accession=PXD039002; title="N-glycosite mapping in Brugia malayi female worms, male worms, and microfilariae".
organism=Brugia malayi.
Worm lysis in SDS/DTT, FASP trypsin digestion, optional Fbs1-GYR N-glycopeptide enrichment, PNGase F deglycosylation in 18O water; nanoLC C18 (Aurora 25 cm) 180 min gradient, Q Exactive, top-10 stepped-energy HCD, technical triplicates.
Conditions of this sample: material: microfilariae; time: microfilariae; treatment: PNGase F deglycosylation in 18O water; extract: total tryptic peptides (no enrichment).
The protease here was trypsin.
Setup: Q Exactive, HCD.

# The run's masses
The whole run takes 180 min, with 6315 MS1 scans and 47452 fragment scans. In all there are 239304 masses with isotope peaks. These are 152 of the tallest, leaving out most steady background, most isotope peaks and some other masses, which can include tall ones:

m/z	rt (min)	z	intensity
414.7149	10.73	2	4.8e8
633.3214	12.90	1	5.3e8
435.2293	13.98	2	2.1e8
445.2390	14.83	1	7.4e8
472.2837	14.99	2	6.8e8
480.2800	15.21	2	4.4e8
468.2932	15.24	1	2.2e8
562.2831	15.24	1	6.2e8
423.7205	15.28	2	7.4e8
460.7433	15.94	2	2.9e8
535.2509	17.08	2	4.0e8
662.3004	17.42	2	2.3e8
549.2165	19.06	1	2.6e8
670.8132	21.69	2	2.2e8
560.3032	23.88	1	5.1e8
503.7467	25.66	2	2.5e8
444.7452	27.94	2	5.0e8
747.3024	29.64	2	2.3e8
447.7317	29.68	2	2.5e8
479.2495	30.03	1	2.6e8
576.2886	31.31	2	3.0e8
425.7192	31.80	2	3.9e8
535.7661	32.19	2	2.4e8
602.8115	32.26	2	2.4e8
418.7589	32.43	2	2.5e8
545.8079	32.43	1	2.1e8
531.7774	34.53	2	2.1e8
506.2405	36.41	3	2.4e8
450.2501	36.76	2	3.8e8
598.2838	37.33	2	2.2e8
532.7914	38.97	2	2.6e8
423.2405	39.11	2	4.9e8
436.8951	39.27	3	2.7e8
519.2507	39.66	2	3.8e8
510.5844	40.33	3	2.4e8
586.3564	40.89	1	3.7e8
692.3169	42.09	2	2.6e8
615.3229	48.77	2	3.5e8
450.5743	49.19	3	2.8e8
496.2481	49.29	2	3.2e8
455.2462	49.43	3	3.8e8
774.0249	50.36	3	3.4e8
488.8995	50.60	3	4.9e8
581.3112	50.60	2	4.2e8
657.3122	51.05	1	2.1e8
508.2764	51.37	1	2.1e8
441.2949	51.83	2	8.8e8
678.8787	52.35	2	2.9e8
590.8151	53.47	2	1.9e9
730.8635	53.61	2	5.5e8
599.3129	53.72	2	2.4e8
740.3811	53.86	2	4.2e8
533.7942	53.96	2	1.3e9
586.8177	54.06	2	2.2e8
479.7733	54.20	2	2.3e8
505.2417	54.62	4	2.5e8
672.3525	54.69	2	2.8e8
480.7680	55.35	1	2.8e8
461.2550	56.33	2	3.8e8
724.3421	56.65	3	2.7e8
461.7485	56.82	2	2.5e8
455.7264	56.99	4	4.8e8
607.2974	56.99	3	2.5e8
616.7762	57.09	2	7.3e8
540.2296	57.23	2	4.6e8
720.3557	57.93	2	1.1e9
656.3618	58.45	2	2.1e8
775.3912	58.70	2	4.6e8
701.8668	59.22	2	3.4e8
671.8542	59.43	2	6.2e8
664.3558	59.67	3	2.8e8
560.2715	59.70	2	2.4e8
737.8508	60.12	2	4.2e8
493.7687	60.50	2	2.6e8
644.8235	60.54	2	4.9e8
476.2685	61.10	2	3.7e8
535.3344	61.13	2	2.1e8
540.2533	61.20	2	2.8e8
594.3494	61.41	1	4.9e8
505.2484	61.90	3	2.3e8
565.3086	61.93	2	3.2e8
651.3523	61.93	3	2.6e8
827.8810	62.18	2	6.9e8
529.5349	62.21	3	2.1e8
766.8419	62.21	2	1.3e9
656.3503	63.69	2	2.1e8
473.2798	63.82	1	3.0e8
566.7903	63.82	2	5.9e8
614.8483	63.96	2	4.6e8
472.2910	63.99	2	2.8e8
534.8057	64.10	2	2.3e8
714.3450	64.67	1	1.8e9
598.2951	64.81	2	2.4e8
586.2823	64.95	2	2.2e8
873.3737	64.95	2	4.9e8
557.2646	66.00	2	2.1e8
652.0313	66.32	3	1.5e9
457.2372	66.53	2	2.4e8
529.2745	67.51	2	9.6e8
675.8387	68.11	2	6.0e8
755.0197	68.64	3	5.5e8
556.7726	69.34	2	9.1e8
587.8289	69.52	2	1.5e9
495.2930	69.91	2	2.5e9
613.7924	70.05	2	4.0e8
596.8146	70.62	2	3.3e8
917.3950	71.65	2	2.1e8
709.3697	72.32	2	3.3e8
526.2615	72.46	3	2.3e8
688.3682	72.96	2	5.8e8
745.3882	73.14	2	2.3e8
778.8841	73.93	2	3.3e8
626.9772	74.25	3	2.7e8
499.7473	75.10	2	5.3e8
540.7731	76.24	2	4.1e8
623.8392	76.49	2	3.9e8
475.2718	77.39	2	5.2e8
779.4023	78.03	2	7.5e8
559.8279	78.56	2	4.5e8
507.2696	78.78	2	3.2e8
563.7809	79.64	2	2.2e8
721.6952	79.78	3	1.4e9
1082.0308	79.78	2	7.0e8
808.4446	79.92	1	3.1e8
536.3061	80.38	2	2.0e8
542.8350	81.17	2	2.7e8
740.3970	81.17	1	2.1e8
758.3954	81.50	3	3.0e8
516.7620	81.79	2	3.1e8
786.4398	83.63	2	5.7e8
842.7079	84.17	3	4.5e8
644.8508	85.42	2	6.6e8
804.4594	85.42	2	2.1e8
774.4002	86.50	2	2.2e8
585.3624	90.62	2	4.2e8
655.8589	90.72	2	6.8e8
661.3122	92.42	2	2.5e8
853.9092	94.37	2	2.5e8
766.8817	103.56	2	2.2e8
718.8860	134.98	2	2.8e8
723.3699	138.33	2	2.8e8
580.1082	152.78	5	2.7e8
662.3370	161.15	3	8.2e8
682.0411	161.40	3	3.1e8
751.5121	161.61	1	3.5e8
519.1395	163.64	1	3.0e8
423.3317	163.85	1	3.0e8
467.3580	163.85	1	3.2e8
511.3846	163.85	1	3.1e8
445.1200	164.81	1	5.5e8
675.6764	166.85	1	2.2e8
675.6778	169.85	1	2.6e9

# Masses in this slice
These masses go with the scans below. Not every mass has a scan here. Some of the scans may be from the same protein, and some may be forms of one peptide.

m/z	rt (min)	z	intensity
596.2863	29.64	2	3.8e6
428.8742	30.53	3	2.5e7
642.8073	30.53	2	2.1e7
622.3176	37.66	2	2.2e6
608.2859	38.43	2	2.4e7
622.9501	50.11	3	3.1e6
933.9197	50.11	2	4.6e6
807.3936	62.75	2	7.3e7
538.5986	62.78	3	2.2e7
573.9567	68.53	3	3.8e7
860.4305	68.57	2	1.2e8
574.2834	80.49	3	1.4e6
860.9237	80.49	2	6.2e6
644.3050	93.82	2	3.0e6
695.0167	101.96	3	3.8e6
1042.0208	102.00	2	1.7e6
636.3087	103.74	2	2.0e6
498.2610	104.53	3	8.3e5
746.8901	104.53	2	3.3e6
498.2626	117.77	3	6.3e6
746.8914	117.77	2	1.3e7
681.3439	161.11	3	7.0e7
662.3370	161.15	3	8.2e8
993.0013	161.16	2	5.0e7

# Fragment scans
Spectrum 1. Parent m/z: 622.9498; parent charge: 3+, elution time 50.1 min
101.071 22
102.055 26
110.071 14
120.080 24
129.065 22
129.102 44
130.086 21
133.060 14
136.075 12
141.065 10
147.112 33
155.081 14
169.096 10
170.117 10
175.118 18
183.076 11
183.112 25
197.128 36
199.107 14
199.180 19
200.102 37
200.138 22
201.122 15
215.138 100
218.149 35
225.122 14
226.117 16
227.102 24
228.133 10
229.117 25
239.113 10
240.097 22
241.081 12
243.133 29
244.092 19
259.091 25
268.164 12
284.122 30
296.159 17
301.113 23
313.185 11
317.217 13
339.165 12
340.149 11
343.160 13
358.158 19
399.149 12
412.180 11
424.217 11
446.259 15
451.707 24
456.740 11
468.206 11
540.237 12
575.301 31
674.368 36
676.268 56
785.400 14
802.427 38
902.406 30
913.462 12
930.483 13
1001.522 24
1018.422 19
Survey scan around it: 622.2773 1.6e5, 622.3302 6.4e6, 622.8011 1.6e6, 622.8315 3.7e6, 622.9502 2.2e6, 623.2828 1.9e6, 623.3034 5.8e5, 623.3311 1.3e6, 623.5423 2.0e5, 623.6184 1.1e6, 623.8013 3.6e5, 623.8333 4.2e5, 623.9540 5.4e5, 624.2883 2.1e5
Sequence: DQGAPAPEGAAPGEDKDEL
Posterior probability: 0.60
Also possible: anything else (prob. 0.40)
Source protein: Endoplasmic reticulum chaperone BIP (Bm13661, A0A4E9F3R8), if the peptide is right
Fragment ions:
902.406 → y8
243.133 → y2-H2O
102.055 → imm E
451.707 → y8++
301.113 → b3
101.071 → imm Q
244.092 → b2
358.158 → y3-H2O
540.237 → b6
Probable co-eluting peptide: ELAQQVEEVAK (2+, m/z 622.33): y1 147.112, y2 218.149, y3 317.217, y4 446.259, y5 575.301, y6 674.368, y7 802.427, y8 930.483, y9 1001.522

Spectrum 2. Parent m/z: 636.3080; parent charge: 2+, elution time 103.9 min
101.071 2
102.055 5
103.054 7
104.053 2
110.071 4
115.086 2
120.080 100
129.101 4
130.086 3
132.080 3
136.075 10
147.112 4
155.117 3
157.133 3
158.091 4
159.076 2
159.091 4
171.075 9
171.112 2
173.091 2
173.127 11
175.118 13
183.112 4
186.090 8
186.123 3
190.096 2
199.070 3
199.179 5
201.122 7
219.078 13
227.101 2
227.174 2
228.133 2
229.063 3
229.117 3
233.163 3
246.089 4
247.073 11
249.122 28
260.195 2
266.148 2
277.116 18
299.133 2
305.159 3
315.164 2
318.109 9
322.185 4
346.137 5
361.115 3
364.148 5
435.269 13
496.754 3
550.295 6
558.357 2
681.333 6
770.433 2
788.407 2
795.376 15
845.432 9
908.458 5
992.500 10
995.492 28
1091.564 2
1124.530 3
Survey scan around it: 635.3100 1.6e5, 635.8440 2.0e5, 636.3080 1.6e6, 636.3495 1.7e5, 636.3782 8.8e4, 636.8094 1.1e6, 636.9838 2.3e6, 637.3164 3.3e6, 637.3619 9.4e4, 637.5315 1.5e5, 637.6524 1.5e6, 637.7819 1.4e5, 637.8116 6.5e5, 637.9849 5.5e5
Sequence: FESLNMDLFR
Posterior probability: 0.99
Source protein: Endoplasmic reticulum chaperone BIP (Bm13661, A0A4E9F3R8)
Fragment ions:
120.080 → imm F
249.122 → a2
995.492 → y8
277.116 → b2
795.376 → y6
175.118 → y1
219.078 → MD-CO internal
435.269 → y3
247.073 → MD internal
173.127 → SL-CO internal
201.122 → SL internal
550.295 → y4
681.333 → y5
364.148 → b3
346.137 → b3-H2O
908.458 → y7
102.055 → imm E
158.091 → y1-NH3
246.089 → NM internal
322.185 → y2
183.112 → SL-H2O internal
229.117 → DL internal
1124.530 → y9
361.115 → NMD internal
305.159 → y2-NH3
228.133 → LN internal
104.053 → imm M
315.164 → SLN internal

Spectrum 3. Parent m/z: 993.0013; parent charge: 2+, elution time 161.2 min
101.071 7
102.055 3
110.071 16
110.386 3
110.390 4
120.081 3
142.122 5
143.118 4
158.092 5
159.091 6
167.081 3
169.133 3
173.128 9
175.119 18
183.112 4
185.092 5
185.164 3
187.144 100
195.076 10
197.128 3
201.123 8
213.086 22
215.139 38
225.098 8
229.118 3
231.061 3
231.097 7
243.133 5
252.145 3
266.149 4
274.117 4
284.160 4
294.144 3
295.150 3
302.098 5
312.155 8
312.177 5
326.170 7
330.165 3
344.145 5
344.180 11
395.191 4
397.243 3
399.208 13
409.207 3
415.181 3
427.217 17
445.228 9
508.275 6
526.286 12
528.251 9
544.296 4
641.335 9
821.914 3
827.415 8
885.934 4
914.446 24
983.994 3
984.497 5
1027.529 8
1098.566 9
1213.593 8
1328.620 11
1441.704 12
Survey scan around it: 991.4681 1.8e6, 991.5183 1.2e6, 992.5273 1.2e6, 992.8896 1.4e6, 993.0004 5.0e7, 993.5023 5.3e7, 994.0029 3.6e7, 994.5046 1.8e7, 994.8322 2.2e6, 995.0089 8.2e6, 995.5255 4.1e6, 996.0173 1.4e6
Sequence: TIETVLDDAISWLESHR
Posterior probability: 0.99
Source protein: Endoplasmic reticulum chaperone BIP (Bm13661, A0A4E9F3R8)
Fragment ions:
187.144 → a2
215.139 → b2
914.446 → y7
213.086 → ET-H2O internal
175.119 → y1
427.217 → b4-H2O
110.071 → imm H
399.208 → y3
1441.704 → y12
526.286 → b5-H2O
344.180 → b3
1328.620 → y11
1098.566 → y9
445.228 → b4
528.251 → y4
641.335 → y5
173.128 → TV-CO internal
225.098 → SH internal
312.155 → ETV-H2O internal
1213.593 → y10
1027.529 → y8
201.123 → TV internal
827.415 → y6
326.170 → b3-H2O
231.097 → ET internal
159.091 → imm W
984.497 → parent-H2O++ M+1
344.145 → LDD internal
312.177 → y2
243.133 → IE internal
302.098 → DDA internal
158.092 → y1-NH3
885.934 → y15++
544.296 → b5
274.117 → SW internal
183.112 → TV-H2O internal
295.150 → y2-NH3
197.128 → b2-H2O
983.994 → parent-H2O++
102.055 → imm E
330.165 → ETV internal
231.061 → DD internal
415.181 → LDDA internal
229.118 → LD internal

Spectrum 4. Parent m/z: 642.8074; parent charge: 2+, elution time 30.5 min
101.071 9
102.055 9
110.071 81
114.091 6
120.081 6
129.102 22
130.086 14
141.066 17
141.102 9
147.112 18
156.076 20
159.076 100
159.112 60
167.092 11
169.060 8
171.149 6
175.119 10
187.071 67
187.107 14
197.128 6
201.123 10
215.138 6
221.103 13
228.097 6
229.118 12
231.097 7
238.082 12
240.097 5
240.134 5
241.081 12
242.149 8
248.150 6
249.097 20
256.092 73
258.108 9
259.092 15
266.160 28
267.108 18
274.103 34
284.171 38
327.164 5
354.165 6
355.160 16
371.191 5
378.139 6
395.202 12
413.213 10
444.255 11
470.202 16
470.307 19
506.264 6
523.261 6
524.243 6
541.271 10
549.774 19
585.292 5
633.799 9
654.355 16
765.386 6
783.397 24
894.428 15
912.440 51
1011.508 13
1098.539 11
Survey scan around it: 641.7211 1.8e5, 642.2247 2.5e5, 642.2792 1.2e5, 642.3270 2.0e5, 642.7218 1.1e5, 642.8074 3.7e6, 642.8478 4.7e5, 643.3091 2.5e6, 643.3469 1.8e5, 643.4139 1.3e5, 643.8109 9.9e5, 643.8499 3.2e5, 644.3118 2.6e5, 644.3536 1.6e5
Sequence: DASVEELQEHK
Posterior probability: 0.99
Source protein: Endoplasmic reticulum chaperone BIP (Bm13661, A0A4E9F3R8)
Fragment ions:
159.076 → a2
110.071 → imm H
256.092 → b3-H2O
187.071 → b2
159.112 → SV-CO internal
912.440 → y7
284.171 → y2
274.103 → b3
266.160 → y2-H2O
783.397 → y6
129.102 → y1-H2O
249.097 → EH-H2O internal
549.774 → y9++
147.112 → y1
267.108 → EH internal
654.355 → y5
355.160 → b4-H2O
894.428 → y7-H2O
259.092 → EE internal
130.086 → y1-NH3
187.107 → SV internal
1011.508 → y8
229.118 → VE internal
241.081 → EE-H2O internal
395.202 → y3-H2O
1098.539 → y9
541.271 → y4
201.123 → VE-CO internal
413.213 → y3
102.055 → imm E
633.799 → parent-H2O++
101.071 → imm Q
258.108 → QE internal
242.149 → LQ internal
169.060 → b2-H2O
231.097 → EE-CO internal
524.243 → y4-NH3
765.386 → y6-H2O
523.261 → y4-H2O
240.097 → QE-H2O internal
371.191 → ELQ internal
585.292 → y10++

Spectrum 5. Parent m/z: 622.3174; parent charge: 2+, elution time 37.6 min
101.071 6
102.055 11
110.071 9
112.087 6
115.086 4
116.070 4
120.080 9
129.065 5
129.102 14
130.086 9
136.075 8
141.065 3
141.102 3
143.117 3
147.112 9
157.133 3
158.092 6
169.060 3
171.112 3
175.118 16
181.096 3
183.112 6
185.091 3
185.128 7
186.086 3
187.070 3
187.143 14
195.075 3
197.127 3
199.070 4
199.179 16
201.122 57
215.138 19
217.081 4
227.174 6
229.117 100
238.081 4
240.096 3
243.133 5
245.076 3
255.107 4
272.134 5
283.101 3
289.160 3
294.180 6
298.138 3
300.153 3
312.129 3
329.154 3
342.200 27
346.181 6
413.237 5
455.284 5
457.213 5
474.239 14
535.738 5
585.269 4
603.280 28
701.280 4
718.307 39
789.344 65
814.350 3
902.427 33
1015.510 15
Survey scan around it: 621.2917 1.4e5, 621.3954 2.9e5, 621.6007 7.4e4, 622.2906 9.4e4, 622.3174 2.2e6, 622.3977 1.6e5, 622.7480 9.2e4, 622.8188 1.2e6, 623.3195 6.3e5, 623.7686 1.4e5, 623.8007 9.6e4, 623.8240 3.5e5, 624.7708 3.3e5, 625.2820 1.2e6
Sequence: VEIIAN(+0.98)EQGNR
Posterior probability: 0.99
Source protein: Endoplasmic reticulum chaperone BIP (Bm13661, A0A4E9F3R8)
Fragment ions:
229.117 → b2
789.344 → y7
201.122 → a2
718.307 → y6
902.427 → y8
603.280 → y5
342.200 → b3
215.138 → EI-CO internal
199.179 → II-CO internal
175.118 → y1
1015.510 → y9
474.239 → y4
102.055 → imm E
185.128 → IA internal
101.071 → imm Q
227.174 → II internal
158.092 → y1-NH3
346.181 → y3
112.087 → imm R-NH3
455.284 → b4
272.134 → y2-NH3
413.237 → IIAN(+0.98) internal
243.133 → EI internal
457.213 → y4-NH3
585.269 → y5-H2O
701.280 → y6-NH3
217.081 → N(+0.98)E-CO internal
329.154 → y3-NH3
300.153 → IAN(+0.98) internal
245.076 → N(+0.98)E internal
187.070 → AN(+0.98) internal
157.133 → IA-CO internal
289.160 → y2
186.086 → QG internal

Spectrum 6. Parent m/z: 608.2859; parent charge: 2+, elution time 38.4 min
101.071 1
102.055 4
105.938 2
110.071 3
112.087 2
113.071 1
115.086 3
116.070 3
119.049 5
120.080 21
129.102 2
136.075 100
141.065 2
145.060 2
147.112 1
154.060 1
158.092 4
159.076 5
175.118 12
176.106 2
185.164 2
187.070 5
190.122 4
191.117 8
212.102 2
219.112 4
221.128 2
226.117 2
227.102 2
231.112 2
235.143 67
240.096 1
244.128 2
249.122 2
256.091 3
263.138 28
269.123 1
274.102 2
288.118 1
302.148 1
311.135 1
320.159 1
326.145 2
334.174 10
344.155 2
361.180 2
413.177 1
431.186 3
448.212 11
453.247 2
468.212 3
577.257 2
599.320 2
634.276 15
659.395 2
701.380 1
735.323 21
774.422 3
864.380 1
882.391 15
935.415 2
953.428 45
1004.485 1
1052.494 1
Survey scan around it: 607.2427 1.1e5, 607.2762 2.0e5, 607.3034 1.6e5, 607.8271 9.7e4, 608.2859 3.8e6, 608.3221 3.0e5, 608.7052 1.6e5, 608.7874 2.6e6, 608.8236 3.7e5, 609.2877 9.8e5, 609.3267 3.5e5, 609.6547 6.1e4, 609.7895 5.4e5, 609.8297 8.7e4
Sequence: YVAFTGESGER
Posterior probability: 0.99
Source protein: Endoplasmic reticulum chaperone BIP (Bm13661, A0A4E9F3R8)
Fragment ions:
136.075 → imm Y
235.143 → a2
953.428 → y9
263.138 → b2
735.323 → y7
120.080 → imm F
634.276 → y6
882.391 → y8
175.118 → y1
448.212 → y4
334.174 → b3
191.117 → AF-CO internal
187.070 → GE internal
159.076 → TG internal
158.092 → y1-NH3
219.112 → AF internal
102.055 → imm E
256.091 → GES-H2O internal
431.186 → y4-NH3
468.212 → y9-H2O++
935.415 → y9-H2O
274.102 → GES internal
112.087 → imm R-NH3
141.065 → TG-H2O internal
361.180 → y3
577.257 → y5
249.122 → FT internal
145.060 → SG internal
344.155 → y3-NH3
221.128 → FT-CO internal
231.112 → FT-H2O internal
1052.494 → y10
302.148 → AFT-H2O internal
288.118 → TGE internal
864.380 → y8-H2O
320.159 → AFT internal

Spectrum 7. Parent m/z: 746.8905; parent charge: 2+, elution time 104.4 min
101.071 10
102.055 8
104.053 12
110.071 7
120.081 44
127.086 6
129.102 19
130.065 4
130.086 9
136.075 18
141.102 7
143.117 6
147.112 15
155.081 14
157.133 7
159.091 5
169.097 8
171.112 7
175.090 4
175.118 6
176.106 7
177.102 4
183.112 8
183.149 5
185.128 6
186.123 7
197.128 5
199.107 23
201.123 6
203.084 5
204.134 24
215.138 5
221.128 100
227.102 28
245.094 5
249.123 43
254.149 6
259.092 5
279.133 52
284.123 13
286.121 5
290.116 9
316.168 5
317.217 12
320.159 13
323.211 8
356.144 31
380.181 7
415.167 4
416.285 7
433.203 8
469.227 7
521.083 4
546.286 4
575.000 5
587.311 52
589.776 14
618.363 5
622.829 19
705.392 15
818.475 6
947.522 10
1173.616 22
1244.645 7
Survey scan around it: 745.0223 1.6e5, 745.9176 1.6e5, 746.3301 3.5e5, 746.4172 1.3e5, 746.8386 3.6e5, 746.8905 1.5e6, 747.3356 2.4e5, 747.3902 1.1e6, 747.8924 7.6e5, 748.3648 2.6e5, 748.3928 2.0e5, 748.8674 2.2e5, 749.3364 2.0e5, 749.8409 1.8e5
Sequence: TFAPEEISAMVLGK
Posterior probability: 0.99
Source protein: Endoplasmic reticulum chaperone BIP (Bm13661, A0A4E9F3R8)
Fragment ions:
221.128 → a2
587.311 → y11++
120.081 → imm F
249.123 → b2
356.144 → PEE internal
227.102 → PE internal
204.134 → y2
199.107 → PE-CO internal
1173.616 → y11
129.102 → y1-H2O
622.829 → y12++
147.112 → y1
705.392 → y7
320.159 → b3
317.217 → y3
104.053 → imm M
947.522 → y9
130.086 → y1-NH3
290.116 → SAM internal
183.112 → IS-H2O internal
169.097 → AP internal
102.055 → imm E
186.123 → y2-H2O
141.102 → AP-CO internal
1244.645 → y12
416.285 → y4
469.227 → PEEI internal
171.112 → LG internal
818.475 → y8
201.123 → IS internal
143.117 → LG-CO internal
203.084 → AM internal
259.092 → EE internal
618.363 → y6
175.090 → AM-CO internal

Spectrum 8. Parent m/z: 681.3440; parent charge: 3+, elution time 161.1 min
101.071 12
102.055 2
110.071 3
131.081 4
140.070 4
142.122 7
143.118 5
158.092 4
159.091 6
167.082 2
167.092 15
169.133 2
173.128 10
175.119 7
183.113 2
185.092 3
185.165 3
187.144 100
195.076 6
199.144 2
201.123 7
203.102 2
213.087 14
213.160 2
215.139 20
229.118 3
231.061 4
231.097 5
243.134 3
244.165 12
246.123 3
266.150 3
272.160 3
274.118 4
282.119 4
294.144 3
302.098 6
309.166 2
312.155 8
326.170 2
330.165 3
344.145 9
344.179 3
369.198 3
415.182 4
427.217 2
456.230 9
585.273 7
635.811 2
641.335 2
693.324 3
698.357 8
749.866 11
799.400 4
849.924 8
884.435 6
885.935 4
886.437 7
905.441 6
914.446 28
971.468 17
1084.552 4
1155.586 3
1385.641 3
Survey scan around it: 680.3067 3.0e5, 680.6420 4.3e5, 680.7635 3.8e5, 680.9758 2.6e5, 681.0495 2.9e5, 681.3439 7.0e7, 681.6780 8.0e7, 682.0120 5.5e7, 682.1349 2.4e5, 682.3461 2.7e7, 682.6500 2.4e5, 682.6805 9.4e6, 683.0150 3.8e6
Relative to scan 3, the neutral mass is about 57.02 Da heavier. Recurring here: that scan's b2, b3 and y1. Shifted by that mass: scan 3's y2 to 369.198, y3 to 456.230, y4 to 585.273, y5 to 698.357, y6 to 884.435.
Sequence: TIETVLDDAISWLESH(+57.02)R
Posterior probability: 0.90
Source protein: Endoplasmic reticulum chaperone BIP (Bm13661, A0A4E9F3R8)
Fragment ions:
187.144 → a2
914.446 → y15++
215.139 → b2
971.468 → y7
213.087 → ET-H2O internal
749.866 → y12++
173.128 → TV-CO internal
456.230 → y3
344.145 → LDD internal
849.924 → y14++
698.357 → y5
312.155 → ETV-H2O internal
585.273 → y4
175.119 → y1
201.123 → TV internal
159.091 → imm W
905.441 → y15-H2O++
302.098 → DDA internal
884.435 → y6
231.097 → ET internal
231.061 → DD internal
282.119 → SH(+57.02) internal
415.182 → LDDA internal
799.400 → y13++
158.092 → y1-NH3
1084.552 → y8
274.118 → SW internal
693.324 → y11++
272.160 → AIS internal
229.118 → LD internal
185.165 → VL-CO internal
330.165 → ETV internal
369.198 → y2
243.134 → IE internal
344.179 → b3
110.071 → imm H
1155.586 → y9
246.123 → SW-CO internal
1385.641 → y11
203.102 → ET-CO internal
427.217 → b4-H2O
183.113 → TV-H2O internal
326.170 → b3-H2O
102.055 → imm E
635.811 → y10++
213.160 → VL internal

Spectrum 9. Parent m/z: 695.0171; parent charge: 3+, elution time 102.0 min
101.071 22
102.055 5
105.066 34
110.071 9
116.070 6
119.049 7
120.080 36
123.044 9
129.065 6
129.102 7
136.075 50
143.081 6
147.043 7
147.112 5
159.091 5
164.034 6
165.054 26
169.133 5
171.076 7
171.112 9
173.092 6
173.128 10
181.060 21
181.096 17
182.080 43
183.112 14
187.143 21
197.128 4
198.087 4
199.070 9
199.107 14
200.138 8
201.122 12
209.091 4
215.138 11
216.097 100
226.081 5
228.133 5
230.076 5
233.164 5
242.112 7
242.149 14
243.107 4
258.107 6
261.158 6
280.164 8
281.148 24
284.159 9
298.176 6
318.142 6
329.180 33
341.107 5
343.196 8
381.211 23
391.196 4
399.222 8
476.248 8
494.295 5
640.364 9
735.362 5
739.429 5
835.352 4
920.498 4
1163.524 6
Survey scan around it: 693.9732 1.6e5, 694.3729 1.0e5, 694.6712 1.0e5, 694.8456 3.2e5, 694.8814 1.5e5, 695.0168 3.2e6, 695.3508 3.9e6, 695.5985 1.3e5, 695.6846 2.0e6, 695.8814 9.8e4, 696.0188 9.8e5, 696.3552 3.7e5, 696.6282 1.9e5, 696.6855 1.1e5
Sequence: SQIFSTAADNQPTVTIQVY
Posterior probability: 0.90
Source protein: Endoplasmic reticulum chaperone BIP (Bm13661, A0A4E9F3R8)
Fragment ions:
216.097 → b2
136.075 → imm Y
182.080 → y1
120.080 → imm F
329.180 → b3
281.148 → y2
101.071 → imm Q
187.143 → TI-CO internal
181.096 → PT-H2O internal
199.107 → PT internal
183.112 → TV-H2O internal
242.149 → QI internal
201.122 → TV internal
215.138 → TI internal
173.128 → TV-CO internal
171.112 → PT-CO internal
640.364 → PTVTIQ internal
199.070 → b2-NH3
280.164 → PTV-H2O internal
343.196 → TIQ internal
476.248 → b4
200.138 → QV-CO internal
399.222 → PTVT internal
1163.524 → b11
258.107 → AAD internal
173.092 → TA internal
298.176 → PTV internal
261.158 → IF internal
143.081 → AA internal
230.076 → DN internal
233.164 → IF-CO internal
228.133 → QV internal
735.362 → b7
198.087 → b2-H2O
391.196 → y3-H2O
243.107 → NQ internal
197.128 → TI-H2O internal
920.498 → y8

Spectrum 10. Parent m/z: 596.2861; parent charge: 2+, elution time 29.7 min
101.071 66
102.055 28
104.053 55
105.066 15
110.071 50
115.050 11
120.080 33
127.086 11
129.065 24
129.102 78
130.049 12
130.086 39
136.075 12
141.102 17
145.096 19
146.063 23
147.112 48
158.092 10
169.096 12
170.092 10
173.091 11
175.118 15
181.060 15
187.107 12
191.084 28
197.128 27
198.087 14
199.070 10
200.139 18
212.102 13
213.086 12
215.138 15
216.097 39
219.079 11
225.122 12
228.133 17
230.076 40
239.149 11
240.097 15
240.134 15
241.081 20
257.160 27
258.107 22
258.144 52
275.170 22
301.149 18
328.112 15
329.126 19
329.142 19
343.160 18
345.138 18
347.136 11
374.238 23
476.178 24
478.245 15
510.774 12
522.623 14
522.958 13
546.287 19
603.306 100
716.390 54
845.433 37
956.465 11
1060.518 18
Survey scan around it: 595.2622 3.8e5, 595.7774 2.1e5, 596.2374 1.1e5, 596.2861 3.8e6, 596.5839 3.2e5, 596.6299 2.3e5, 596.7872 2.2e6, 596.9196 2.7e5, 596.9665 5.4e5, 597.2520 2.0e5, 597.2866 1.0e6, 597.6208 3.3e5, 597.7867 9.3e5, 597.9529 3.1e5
Sequence: no confident match

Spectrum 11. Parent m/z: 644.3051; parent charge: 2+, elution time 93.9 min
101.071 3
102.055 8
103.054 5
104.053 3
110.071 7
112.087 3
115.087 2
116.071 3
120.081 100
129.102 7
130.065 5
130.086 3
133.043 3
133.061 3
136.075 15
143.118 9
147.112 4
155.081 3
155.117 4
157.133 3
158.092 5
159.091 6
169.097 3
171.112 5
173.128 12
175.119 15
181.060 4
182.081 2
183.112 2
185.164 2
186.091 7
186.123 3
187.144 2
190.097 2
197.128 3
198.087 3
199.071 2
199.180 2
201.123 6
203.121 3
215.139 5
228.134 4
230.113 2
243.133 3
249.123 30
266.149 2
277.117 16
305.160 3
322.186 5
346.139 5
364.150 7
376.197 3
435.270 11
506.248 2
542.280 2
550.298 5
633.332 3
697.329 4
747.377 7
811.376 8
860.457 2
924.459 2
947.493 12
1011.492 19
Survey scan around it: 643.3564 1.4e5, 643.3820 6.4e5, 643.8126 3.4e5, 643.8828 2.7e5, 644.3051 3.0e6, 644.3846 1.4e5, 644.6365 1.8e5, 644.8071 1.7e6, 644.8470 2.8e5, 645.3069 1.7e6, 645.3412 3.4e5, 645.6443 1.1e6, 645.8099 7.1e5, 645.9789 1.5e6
Relative to scan 2, the neutral mass is about 15.99 Da heavier. The peaks in common include scan 2's b2, b3, y1, y2, y3 and y4. Moved by the same mass: that scan's y5 to 697.329, y6 to 811.376, y7 to 924.459, y8 to 1011.492.
Sequence: FESLNM(+15.99)DLFR
Posterior probability: 0.99
Source protein: Endoplasmic reticulum chaperone BIP (Bm13661, A0A4E9F3R8)
Fragment ions:
120.081 → imm F
249.123 → a2
1011.492 → y8
277.117 → b2
175.119 → y1
947.493 → y8-CH4SO
173.128 → SL-CO internal
435.270 → y3
811.376 → y6
102.055 → imm E
747.377 → y6-CH4SO
364.150 → b3
201.123 → SL internal
346.139 → b3-H2O
322.186 → y2
550.298 → y4
158.092 → y1-NH3
697.329 → y5
228.134 → LN internal
633.332 → y5-CH4SO
305.160 → y2-NH3
112.087 → imm R-NH3
104.053 → imm M
183.112 → SL-H2O internal
506.248 → y8++
924.459 → y7
860.457 → y7-CH4SO

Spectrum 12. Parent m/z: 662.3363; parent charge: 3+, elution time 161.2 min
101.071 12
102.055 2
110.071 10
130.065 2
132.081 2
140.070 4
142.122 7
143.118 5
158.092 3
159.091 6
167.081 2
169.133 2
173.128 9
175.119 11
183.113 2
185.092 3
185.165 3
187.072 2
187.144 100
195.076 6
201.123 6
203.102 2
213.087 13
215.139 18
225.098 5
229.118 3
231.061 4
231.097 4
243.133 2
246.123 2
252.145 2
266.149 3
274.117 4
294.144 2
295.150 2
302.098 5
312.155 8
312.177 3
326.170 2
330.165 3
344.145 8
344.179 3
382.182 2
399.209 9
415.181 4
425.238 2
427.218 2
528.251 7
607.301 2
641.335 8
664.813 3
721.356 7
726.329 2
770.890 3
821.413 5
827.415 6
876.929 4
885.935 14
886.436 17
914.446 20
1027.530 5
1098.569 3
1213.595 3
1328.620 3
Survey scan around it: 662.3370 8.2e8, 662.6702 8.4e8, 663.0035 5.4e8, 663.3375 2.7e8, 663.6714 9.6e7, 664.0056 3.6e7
The same neutral mass as scan 3, at another charge and at about the same time. The peaks in common include scan 3's y5, y6, y7, y8, y9, y10, y11 and y15++.
Sequence: TIETVLDDAISWLESHR
Posterior probability: 0.99
Source protein: Endoplasmic reticulum chaperone BIP (Bm13661, A0A4E9F3R8)
Fragment ions:
187.144 → a2
914.446 → y7
215.139 → b2
886.436 → y15++ M+1
885.935 → y15++
213.087 → ET-H2O internal
175.119 → y1
110.071 → imm H
173.128 → TV-CO internal
399.209 → y3
312.155 → ETV-H2O internal
641.335 → y5
344.145 → LDD internal
721.356 → y12++
528.251 → y4
827.415 → y6
201.123 → TV internal
159.091 → imm W
1027.530 → y8
821.413 → y14++
225.098 → SH internal
302.098 → DDA internal
876.929 → y15-H2O++
415.181 → LDDA internal
274.117 → SW internal
231.097 → ET internal
231.061 → DD internal
1328.620 → y11
770.890 → y13++
330.165 → ETV internal
1098.569 → y9
1213.595 → y10
158.092 → y1-NH3
312.177 → y2
229.118 → LD internal
664.813 → y11++
344.179 → b3
203.102 → ET-CO internal
246.123 → SW-CO internal
243.133 → IE internal
295.150 → y2-NH3
427.218 → b4-H2O
382.182 → y3-NH3
326.170 → b3-H2O
102.055 → imm E
183.113 → TV-H2O internal
607.301 → y10++
187.072 → DA internal

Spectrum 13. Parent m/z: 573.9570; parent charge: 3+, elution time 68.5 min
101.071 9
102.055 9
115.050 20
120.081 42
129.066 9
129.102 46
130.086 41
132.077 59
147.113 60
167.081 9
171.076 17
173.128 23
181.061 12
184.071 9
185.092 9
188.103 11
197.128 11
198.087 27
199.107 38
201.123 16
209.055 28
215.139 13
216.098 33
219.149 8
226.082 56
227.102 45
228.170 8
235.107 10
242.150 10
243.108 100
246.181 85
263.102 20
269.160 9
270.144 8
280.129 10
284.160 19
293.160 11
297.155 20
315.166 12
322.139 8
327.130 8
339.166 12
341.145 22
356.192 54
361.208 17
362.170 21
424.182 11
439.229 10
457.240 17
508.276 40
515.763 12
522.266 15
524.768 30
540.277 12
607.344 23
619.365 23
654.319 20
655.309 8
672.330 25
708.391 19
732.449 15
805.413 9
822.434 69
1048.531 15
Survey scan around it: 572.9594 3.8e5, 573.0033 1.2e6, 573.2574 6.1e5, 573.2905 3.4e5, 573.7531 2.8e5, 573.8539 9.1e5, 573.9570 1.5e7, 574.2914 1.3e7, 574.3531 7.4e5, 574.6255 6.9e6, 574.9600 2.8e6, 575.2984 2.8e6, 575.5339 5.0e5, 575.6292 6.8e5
Sequence: NQLTTNPENTVFDVK
Posterior probability: 0.99
Source protein: Endoplasmic reticulum chaperone BIP (Bm13661, A0A4E9F3R8)
Fragment ions:
243.108 → b2
246.181 → y2
822.434 → y7
147.113 → y1
226.082 → b2-NH3
356.192 → b3
129.102 → y1-H2O
227.102 → PE internal
120.081 → imm F
130.086 → y1-NH3
508.276 → y4
199.107 → PE-CO internal
216.098 → TN internal
524.768 → y9++
198.087 → TN-H2O internal
672.330 → b6
173.128 → TV-CO internal
607.344 → y5
341.145 → NPE internal
362.170 → VFD internal
654.319 → b6-H2O
297.155 → NTV-H2O internal
263.102 → FD internal
708.391 → y6
457.240 → b4
361.208 → y3
201.123 → TV internal
1048.531 → y9
215.139 → LT internal
339.166 → b3-NH3
515.763 → y9-H2O++
540.277 → b5-H2O
315.166 → NTV internal
188.103 → TN-CO internal
197.128 → LT-H2O internal
235.107 → FD-CO internal
439.229 → b4-H2O
242.150 → QL internal
102.055 → imm E
805.413 → y7-NH3
101.071 → imm Q
655.309 → b6-NH3
228.170 → y2-H2O

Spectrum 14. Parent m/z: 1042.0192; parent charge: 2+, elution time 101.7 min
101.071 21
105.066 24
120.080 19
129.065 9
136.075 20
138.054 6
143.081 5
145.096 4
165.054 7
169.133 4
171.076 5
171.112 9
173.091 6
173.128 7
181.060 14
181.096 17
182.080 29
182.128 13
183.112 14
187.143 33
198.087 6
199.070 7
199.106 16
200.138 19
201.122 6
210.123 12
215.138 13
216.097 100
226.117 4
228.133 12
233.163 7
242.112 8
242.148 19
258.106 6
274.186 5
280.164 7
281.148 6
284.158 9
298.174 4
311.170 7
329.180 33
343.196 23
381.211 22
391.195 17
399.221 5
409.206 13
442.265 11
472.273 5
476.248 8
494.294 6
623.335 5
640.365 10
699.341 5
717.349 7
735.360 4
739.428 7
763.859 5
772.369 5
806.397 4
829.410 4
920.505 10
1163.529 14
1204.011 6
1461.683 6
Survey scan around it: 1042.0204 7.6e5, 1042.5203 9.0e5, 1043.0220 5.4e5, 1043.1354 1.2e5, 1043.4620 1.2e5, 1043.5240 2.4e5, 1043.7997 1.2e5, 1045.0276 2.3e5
Same neutral mass as scan 9, at another charge and at about the same time. Shared peaks include scan 9's b2, b3, b4, b7, b11, y1, y2 and y8.
Sequence: SQIFSTAADNQPTVTIQVY
Posterior probability: 0.99
Source protein: Endoplasmic reticulum chaperone BIP (Bm13661, A0A4E9F3R8)
Fragment ions:
216.097 → b2
329.180 → b3
182.080 → y1
343.196 → TIQ internal
101.071 → imm Q
136.075 → imm Y
120.080 → imm F
391.195 → y3-H2O
1163.529 → b11
409.206 → y3
442.265 → VTIQ internal
640.365 → PTVTIQ internal
920.505 → y8
476.248 → b4
199.070 → b2-NH3
717.349 → b7-H2O
280.164 → PTV-H2O internal
311.170 → b3-H2O
198.087 → b2-H2O
258.106 → AAD internal
281.148 → y2
399.221 → PTVT internal
623.335 → y5
806.397 → b8
735.360 → b7
298.174 → PTV internal

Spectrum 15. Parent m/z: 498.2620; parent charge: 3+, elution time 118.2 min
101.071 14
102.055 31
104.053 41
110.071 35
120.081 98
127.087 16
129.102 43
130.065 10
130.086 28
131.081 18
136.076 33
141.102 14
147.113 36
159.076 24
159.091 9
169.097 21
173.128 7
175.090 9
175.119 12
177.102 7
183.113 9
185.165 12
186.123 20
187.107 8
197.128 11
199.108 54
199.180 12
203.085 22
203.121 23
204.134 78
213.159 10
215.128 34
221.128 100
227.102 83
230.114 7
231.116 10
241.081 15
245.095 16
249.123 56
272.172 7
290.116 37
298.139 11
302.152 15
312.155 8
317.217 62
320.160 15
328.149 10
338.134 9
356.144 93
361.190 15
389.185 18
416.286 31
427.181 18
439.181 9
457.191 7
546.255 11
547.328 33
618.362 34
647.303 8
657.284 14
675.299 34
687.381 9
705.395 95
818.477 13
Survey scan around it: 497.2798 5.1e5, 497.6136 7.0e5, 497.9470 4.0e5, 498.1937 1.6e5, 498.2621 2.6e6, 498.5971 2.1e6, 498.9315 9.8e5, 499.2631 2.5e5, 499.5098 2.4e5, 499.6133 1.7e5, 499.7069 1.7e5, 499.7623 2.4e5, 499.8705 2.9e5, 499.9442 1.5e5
The same neutral mass as scan 7, in a different charge state, but 14 min later. The peaks in common include scan 7's b3, y1, y2, y3, y4, y6, y7 and y8.
Sequence: TFAPEEISAMVLGK
Posterior probability: 0.99
Source protein: Endoplasmic reticulum chaperone BIP (Bm13661, A0A4E9F3R8)
Fragment ions:
221.128 → a2
120.081 → imm F
705.395 → y7
356.144 → PEE internal
227.102 → PE internal
204.134 → y2
317.217 → y3
249.123 → b2
199.108 → PE-CO internal
129.102 → y1-H2O
104.053 → imm M
290.116 → SAM internal
147.113 → y1
618.362 → y6
675.299 → b6
547.328 → y5
102.055 → imm E
416.286 → y4
130.086 → y1-NH3
159.076 → SA internal
203.085 → AM internal
169.097 → AP internal
186.123 → y2-H2O
131.081 → SA-CO internal
427.181 → APEE internal
389.185 → SAMV internal
302.152 → b3-H2O
320.160 → b3
141.102 → AP-CO internal
657.284 → b6-H2O
818.477 → y8
185.165 → VL-CO internal
546.255 → b5
298.139 → APE internal
231.116 → b2-H2O
213.159 → VL internal
338.134 → PEE-H2O internal
687.381 → y7-H2O
175.090 → AM-CO internal
187.107 → y2-NH3
647.303 → a6

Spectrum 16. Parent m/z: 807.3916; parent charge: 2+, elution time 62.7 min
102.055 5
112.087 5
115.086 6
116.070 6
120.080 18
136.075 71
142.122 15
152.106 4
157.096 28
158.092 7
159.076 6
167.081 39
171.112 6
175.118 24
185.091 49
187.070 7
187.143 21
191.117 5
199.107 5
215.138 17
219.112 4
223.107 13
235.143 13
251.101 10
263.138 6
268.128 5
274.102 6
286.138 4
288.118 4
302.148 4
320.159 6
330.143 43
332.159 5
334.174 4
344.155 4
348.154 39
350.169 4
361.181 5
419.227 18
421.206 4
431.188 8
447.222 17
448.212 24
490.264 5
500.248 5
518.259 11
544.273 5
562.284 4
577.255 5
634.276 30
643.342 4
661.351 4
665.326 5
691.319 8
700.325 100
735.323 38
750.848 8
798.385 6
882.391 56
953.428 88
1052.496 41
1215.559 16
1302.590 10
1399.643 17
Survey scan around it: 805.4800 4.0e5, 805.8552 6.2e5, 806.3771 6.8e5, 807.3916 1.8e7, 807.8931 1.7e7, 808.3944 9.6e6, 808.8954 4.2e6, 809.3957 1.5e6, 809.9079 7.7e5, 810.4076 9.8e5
Relative to scan 6, this peptide measures about 398.21 Da heavier. Recurring here: scan 6's y3, y4, y5, y6, y7, y8, y9 and y10. Moved by the same mass: that scan's b2 to 661.351 (b6 here).
Sequence: ITPSYVAFTGESGER
Posterior probability: 0.99
Source protein: Endoplasmic reticulum chaperone BIP (Bm13661, A0A4E9F3R8)
Fragment ions:
700.325 → y13++
953.428 → y9
136.075 → imm Y
882.391 → y8
185.091 → PS internal
330.143 → PSY-H2O internal
1052.496 → y10
167.081 → PS-H2O internal
348.154 → PSY internal
735.323 → y7
634.276 → y6
157.096 → PS-CO internal
175.118 → y1
448.212 → y4
187.143 → a2
419.227 → VAFT internal
120.080 → imm F
447.222 → PSYV internal
215.138 → b2
1399.643 → y13
1215.559 → y11
223.107 → SY-CO internal
235.143 → YV-CO internal
518.259 → PSYVA internal
1302.590 → y12
251.101 → SY internal
431.188 → y4-NH3
691.319 → y13-H2O++
750.848 → y14++
158.092 → y1-NH3
187.070 → GE internal
320.159 → AFT internal
159.076 → TG internal
263.138 → YV internal
171.112 → VA internal
274.102 → GES internal
798.385 → parent-H2O++
191.117 → AF-CO internal
577.255 → y5
361.181 → y3
665.326 → PSYVAF internal
112.087 → imm R-NH3
268.128 → TPS-H2O internal
199.107 → TP internal
102.055 → imm E
544.273 → b5-H2O
332.159 → SYV-H2O internal
643.342 → b6-H2O
344.155 → y3-NH3
350.169 → SYV internal
661.351 → b6
286.138 → TPS internal
302.148 → AFT-H2O internal
288.118 → TGE internal
219.112 → AF internal
562.284 → b5
334.174 → YVA internal
421.206 → SYVA internal

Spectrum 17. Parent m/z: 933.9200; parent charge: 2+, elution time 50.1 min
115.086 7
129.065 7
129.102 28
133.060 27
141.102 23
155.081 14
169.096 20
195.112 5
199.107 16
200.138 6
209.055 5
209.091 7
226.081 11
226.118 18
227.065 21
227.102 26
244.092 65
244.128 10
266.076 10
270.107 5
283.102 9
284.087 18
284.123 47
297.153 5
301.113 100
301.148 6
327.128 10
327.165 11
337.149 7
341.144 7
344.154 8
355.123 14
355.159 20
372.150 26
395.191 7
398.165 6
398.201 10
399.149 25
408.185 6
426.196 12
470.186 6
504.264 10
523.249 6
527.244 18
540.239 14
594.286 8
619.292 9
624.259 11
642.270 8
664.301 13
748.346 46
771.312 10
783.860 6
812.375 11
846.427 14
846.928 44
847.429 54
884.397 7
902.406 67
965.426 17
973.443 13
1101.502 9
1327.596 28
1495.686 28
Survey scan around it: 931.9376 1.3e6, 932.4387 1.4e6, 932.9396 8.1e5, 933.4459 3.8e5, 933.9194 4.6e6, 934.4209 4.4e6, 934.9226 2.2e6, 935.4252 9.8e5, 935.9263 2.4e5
Sequence: DQGAPAPEGAAPGEDKDEL
Posterior probability: 0.99
Source protein: Endoplasmic reticulum chaperone BIP (Bm13661, A0A4E9F3R8)
Fragment ions:
301.113 → b3
902.406 → y8
244.092 → b2
284.123 → PEG internal
1327.596 → y13
1495.686 → y15
372.150 → b4
227.102 → PE internal
399.149 → PGED internal
141.102 → AP-CO internal
227.065 → b2-NH3
169.096 → AP internal
355.159 → APEG internal
527.244 → PGEDK internal
226.118 → GAP internal
284.087 → b3-NH3
965.426 → b11
199.107 → PE-CO internal
355.123 → b4-NH3
155.081 → PG internal
540.239 → b6
973.443 → y9
664.301 → y13++
426.196 → PEGAA internal
812.375 → y17++
226.081 → b2-H2O
504.264 → y4
244.128 → DK internal
1101.502 → y11
283.102 → b3-H2O
619.292 → y5
344.154 → a4
642.270 → PGEDKD internal
129.065 → GA internal
209.091 → PE-H2O internal
395.191 → PAPE internal
884.397 → y8-H2O
523.249 → PAPEGA internal
783.860 → y16++
297.153 → GAPA internal

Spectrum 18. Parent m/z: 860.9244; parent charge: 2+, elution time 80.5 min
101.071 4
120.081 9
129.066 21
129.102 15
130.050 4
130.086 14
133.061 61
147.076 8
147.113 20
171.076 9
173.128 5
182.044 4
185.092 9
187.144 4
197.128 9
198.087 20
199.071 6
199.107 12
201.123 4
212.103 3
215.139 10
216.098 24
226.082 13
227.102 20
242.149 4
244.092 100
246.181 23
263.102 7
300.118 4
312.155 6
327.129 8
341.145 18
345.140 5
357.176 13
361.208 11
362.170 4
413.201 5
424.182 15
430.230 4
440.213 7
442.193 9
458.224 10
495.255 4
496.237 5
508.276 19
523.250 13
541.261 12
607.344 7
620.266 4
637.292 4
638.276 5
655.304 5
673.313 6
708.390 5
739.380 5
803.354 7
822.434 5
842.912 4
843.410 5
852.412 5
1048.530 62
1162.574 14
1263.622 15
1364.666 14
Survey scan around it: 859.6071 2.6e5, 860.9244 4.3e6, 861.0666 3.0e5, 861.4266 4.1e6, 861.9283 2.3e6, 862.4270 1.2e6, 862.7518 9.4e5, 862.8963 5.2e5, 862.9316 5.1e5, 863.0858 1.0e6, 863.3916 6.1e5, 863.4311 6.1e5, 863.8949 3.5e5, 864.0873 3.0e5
Against scan 13, this peptide measures about 0.99 Da heavier. Recurring here: scan 13's y1, y2, y3, y4, y5, y6, y7 and y9. Shifted by that mass: scan 13's b2 to 244.092, b3 to 357.176, b4 to 458.224, b6 to 673.313.
Sequence: N(+0.98)QLTTNPENTVFDVK
Posterior probability: 0.95
Source protein: Endoplasmic reticulum chaperone BIP (Bm13661, A0A4E9F3R8)
Fragment ions:
244.092 → b2
1048.530 → y9
216.098 → a2
246.181 → y2
147.113 → y1
227.102 → PE internal
508.276 → y4
341.145 → NPE internal
129.102 → y1-H2O
1263.622 → y11
130.086 → y1-NH3
1162.574 → y10
1364.666 → y12
226.082 → b2-H2O
357.176 → b3
541.261 → b5-H2O
199.107 → PE-CO internal
361.208 → y3
458.224 → b4
215.139 → LT internal
442.193 → TNPE internal
120.081 → imm F
197.128 → LT-H2O internal
327.129 → ENT-H2O internal
440.213 → b4-H2O
607.344 → y5
263.102 → FD internal
673.313 → b6
822.434 → y7
655.304 → b6-H2O
739.380 → y13++
708.390 → y6
345.140 → ENT internal
173.128 → TV-CO internal
852.412 → parent-NH3++
430.230 → a4
101.071 → imm Q
242.149 → QL internal
362.170 → VFD internal
201.123 → TV internal
187.144 → LT-CO internal
212.103 → NP internal

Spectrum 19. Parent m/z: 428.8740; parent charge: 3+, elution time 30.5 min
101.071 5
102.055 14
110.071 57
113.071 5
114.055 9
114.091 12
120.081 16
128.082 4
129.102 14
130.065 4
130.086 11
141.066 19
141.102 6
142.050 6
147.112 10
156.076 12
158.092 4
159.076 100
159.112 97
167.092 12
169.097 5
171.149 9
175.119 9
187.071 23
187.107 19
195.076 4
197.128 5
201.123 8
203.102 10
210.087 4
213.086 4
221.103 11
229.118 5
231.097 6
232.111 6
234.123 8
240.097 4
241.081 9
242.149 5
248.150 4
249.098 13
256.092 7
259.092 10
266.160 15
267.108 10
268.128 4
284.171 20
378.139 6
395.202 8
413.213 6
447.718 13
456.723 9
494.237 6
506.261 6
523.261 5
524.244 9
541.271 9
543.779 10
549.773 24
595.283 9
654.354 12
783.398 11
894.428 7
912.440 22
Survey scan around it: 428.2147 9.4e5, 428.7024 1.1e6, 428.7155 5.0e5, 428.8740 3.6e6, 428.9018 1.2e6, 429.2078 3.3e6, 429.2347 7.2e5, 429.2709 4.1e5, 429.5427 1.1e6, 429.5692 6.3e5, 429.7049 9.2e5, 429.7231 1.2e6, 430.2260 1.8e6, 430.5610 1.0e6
The same neutral mass as scan 4, at another charge and at about the same time. The peaks in common include that scan's y1, y2, y3, y4, y5, y6, y7 and y9++.
Sequence: DASVEELQEHK
Posterior probability: 0.99
Source protein: Endoplasmic reticulum chaperone BIP (Bm13661, A0A4E9F3R8)
Fragment ions:
159.076 → a2
159.112 → SV-CO internal
110.071 → imm H
549.773 → y9++
187.071 → b2
912.440 → y7
284.171 → y2
187.107 → SV internal
266.160 → y2-H2O
102.055 → imm E
129.102 → y1-H2O
447.718 → y7-H2O++
249.098 → EH-H2O internal
654.354 → y5
130.086 → y1-NH3
783.398 → y6
259.092 → EE internal
147.112 → y1
267.108 → EH internal
524.244 → y4-NH3
456.723 → y7++
541.271 → y4
241.081 → EE-H2O internal
395.202 → y3-H2O
201.123 → VE-CO internal
894.428 → y7-H2O
256.092 → b3-H2O
506.261 → y8++
231.097 → EE-CO internal
413.213 → y3
101.071 → imm Q
169.097 → SV-H2O internal
242.149 → LQ internal
523.261 → y4-H2O
229.118 → VE internal

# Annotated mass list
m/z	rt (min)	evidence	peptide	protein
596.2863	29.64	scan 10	unassigned	-
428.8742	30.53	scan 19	DASVEELQEHK	Endoplasmic reticulum chaperone BIP (A0A4E9F3R8)
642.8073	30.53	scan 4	DASVEELQEHK	Endoplasmic reticulum chaperone BIP (A0A4E9F3R8)
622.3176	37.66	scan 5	VEIIAN(+0.98)EQGNR	Endoplasmic reticulum chaperone BIP (A0A4E9F3R8)
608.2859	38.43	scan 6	YVAFTGESGER	Endoplasmic reticulum chaperone BIP (A0A4E9F3R8)
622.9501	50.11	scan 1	DQGAPAPEGAAPGEDKDEL (uncertain)	Endoplasmic reticulum chaperone BIP (A0A4E9F3R8), if the peptide is right
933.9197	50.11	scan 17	DQGAPAPEGAAPGEDKDEL	Endoplasmic reticulum chaperone BIP (A0A4E9F3R8)
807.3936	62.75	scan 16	ITPSYVAFTGESGER	Endoplasmic reticulum chaperone BIP (A0A4E9F3R8)
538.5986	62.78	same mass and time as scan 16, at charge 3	ITPSYVAFTGESGER	Endoplasmic reticulum chaperone BIP (A0A4E9F3R8)
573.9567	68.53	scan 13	NQLTTNPENTVFDVK	Endoplasmic reticulum chaperone BIP (A0A4E9F3R8)
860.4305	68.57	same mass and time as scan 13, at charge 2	NQLTTNPENTVFDVK	Endoplasmic reticulum chaperone BIP (A0A4E9F3R8)
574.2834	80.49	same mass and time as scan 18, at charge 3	N(+0.98)QLTTNPENTVFDVK	Endoplasmic reticulum chaperone BIP (A0A4E9F3R8)
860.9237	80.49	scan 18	N(+0.98)QLTTNPENTVFDVK	Endoplasmic reticulum chaperone BIP (A0A4E9F3R8)
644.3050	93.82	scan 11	FESLNM(+15.99)DLFR	Endoplasmic reticulum chaperone BIP (A0A4E9F3R8)
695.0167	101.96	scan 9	SQIFSTAADNQPTVTIQVY	Endoplasmic reticulum chaperone BIP (A0A4E9F3R8)
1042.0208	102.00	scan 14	SQIFSTAADNQPTVTIQVY	Endoplasmic reticulum chaperone BIP (A0A4E9F3R8)
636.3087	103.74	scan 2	FESLNMDLFR	Endoplasmic reticulum chaperone BIP (A0A4E9F3R8)
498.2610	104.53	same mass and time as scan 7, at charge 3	TFAPEEISAMVLGK	Endoplasmic reticulum chaperone BIP (A0A4E9F3R8)
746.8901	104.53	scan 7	TFAPEEISAMVLGK	Endoplasmic reticulum chaperone BIP (A0A4E9F3R8)
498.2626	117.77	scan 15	TFAPEEISAMVLGK	Endoplasmic reticulum chaperone BIP (A0A4E9F3R8)
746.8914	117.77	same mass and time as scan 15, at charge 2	TFAPEEISAMVLGK	Endoplasmic reticulum chaperone BIP (A0A4E9F3R8)
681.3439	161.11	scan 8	TIETVLDDAISWLESH(+57.02)R	Endoplasmic reticulum chaperone BIP (A0A4E9F3R8)
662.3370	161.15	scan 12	TIETVLDDAISWLESHR	Endoplasmic reticulum chaperone BIP (A0A4E9F3R8)
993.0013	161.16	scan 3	TIETVLDDAISWLESHR	Endoplasmic reticulum chaperone BIP (A0A4E9F3R8)

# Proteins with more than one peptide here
- Scans 2, 3, 4, 5, 6, 7, 8, 9, 11, 12, 13, 14, 15, 16, 17, 18 and 19: 10 peptides of Endoplasmic reticulum chaperone BIP (Bm13661, A0A4E9F3R8). These scans cover residues 64-89, 97-111, 153-166, 341-350, 462-480, 607-634 and 651-669 of its 669 residues. Scan 1 may belong here too.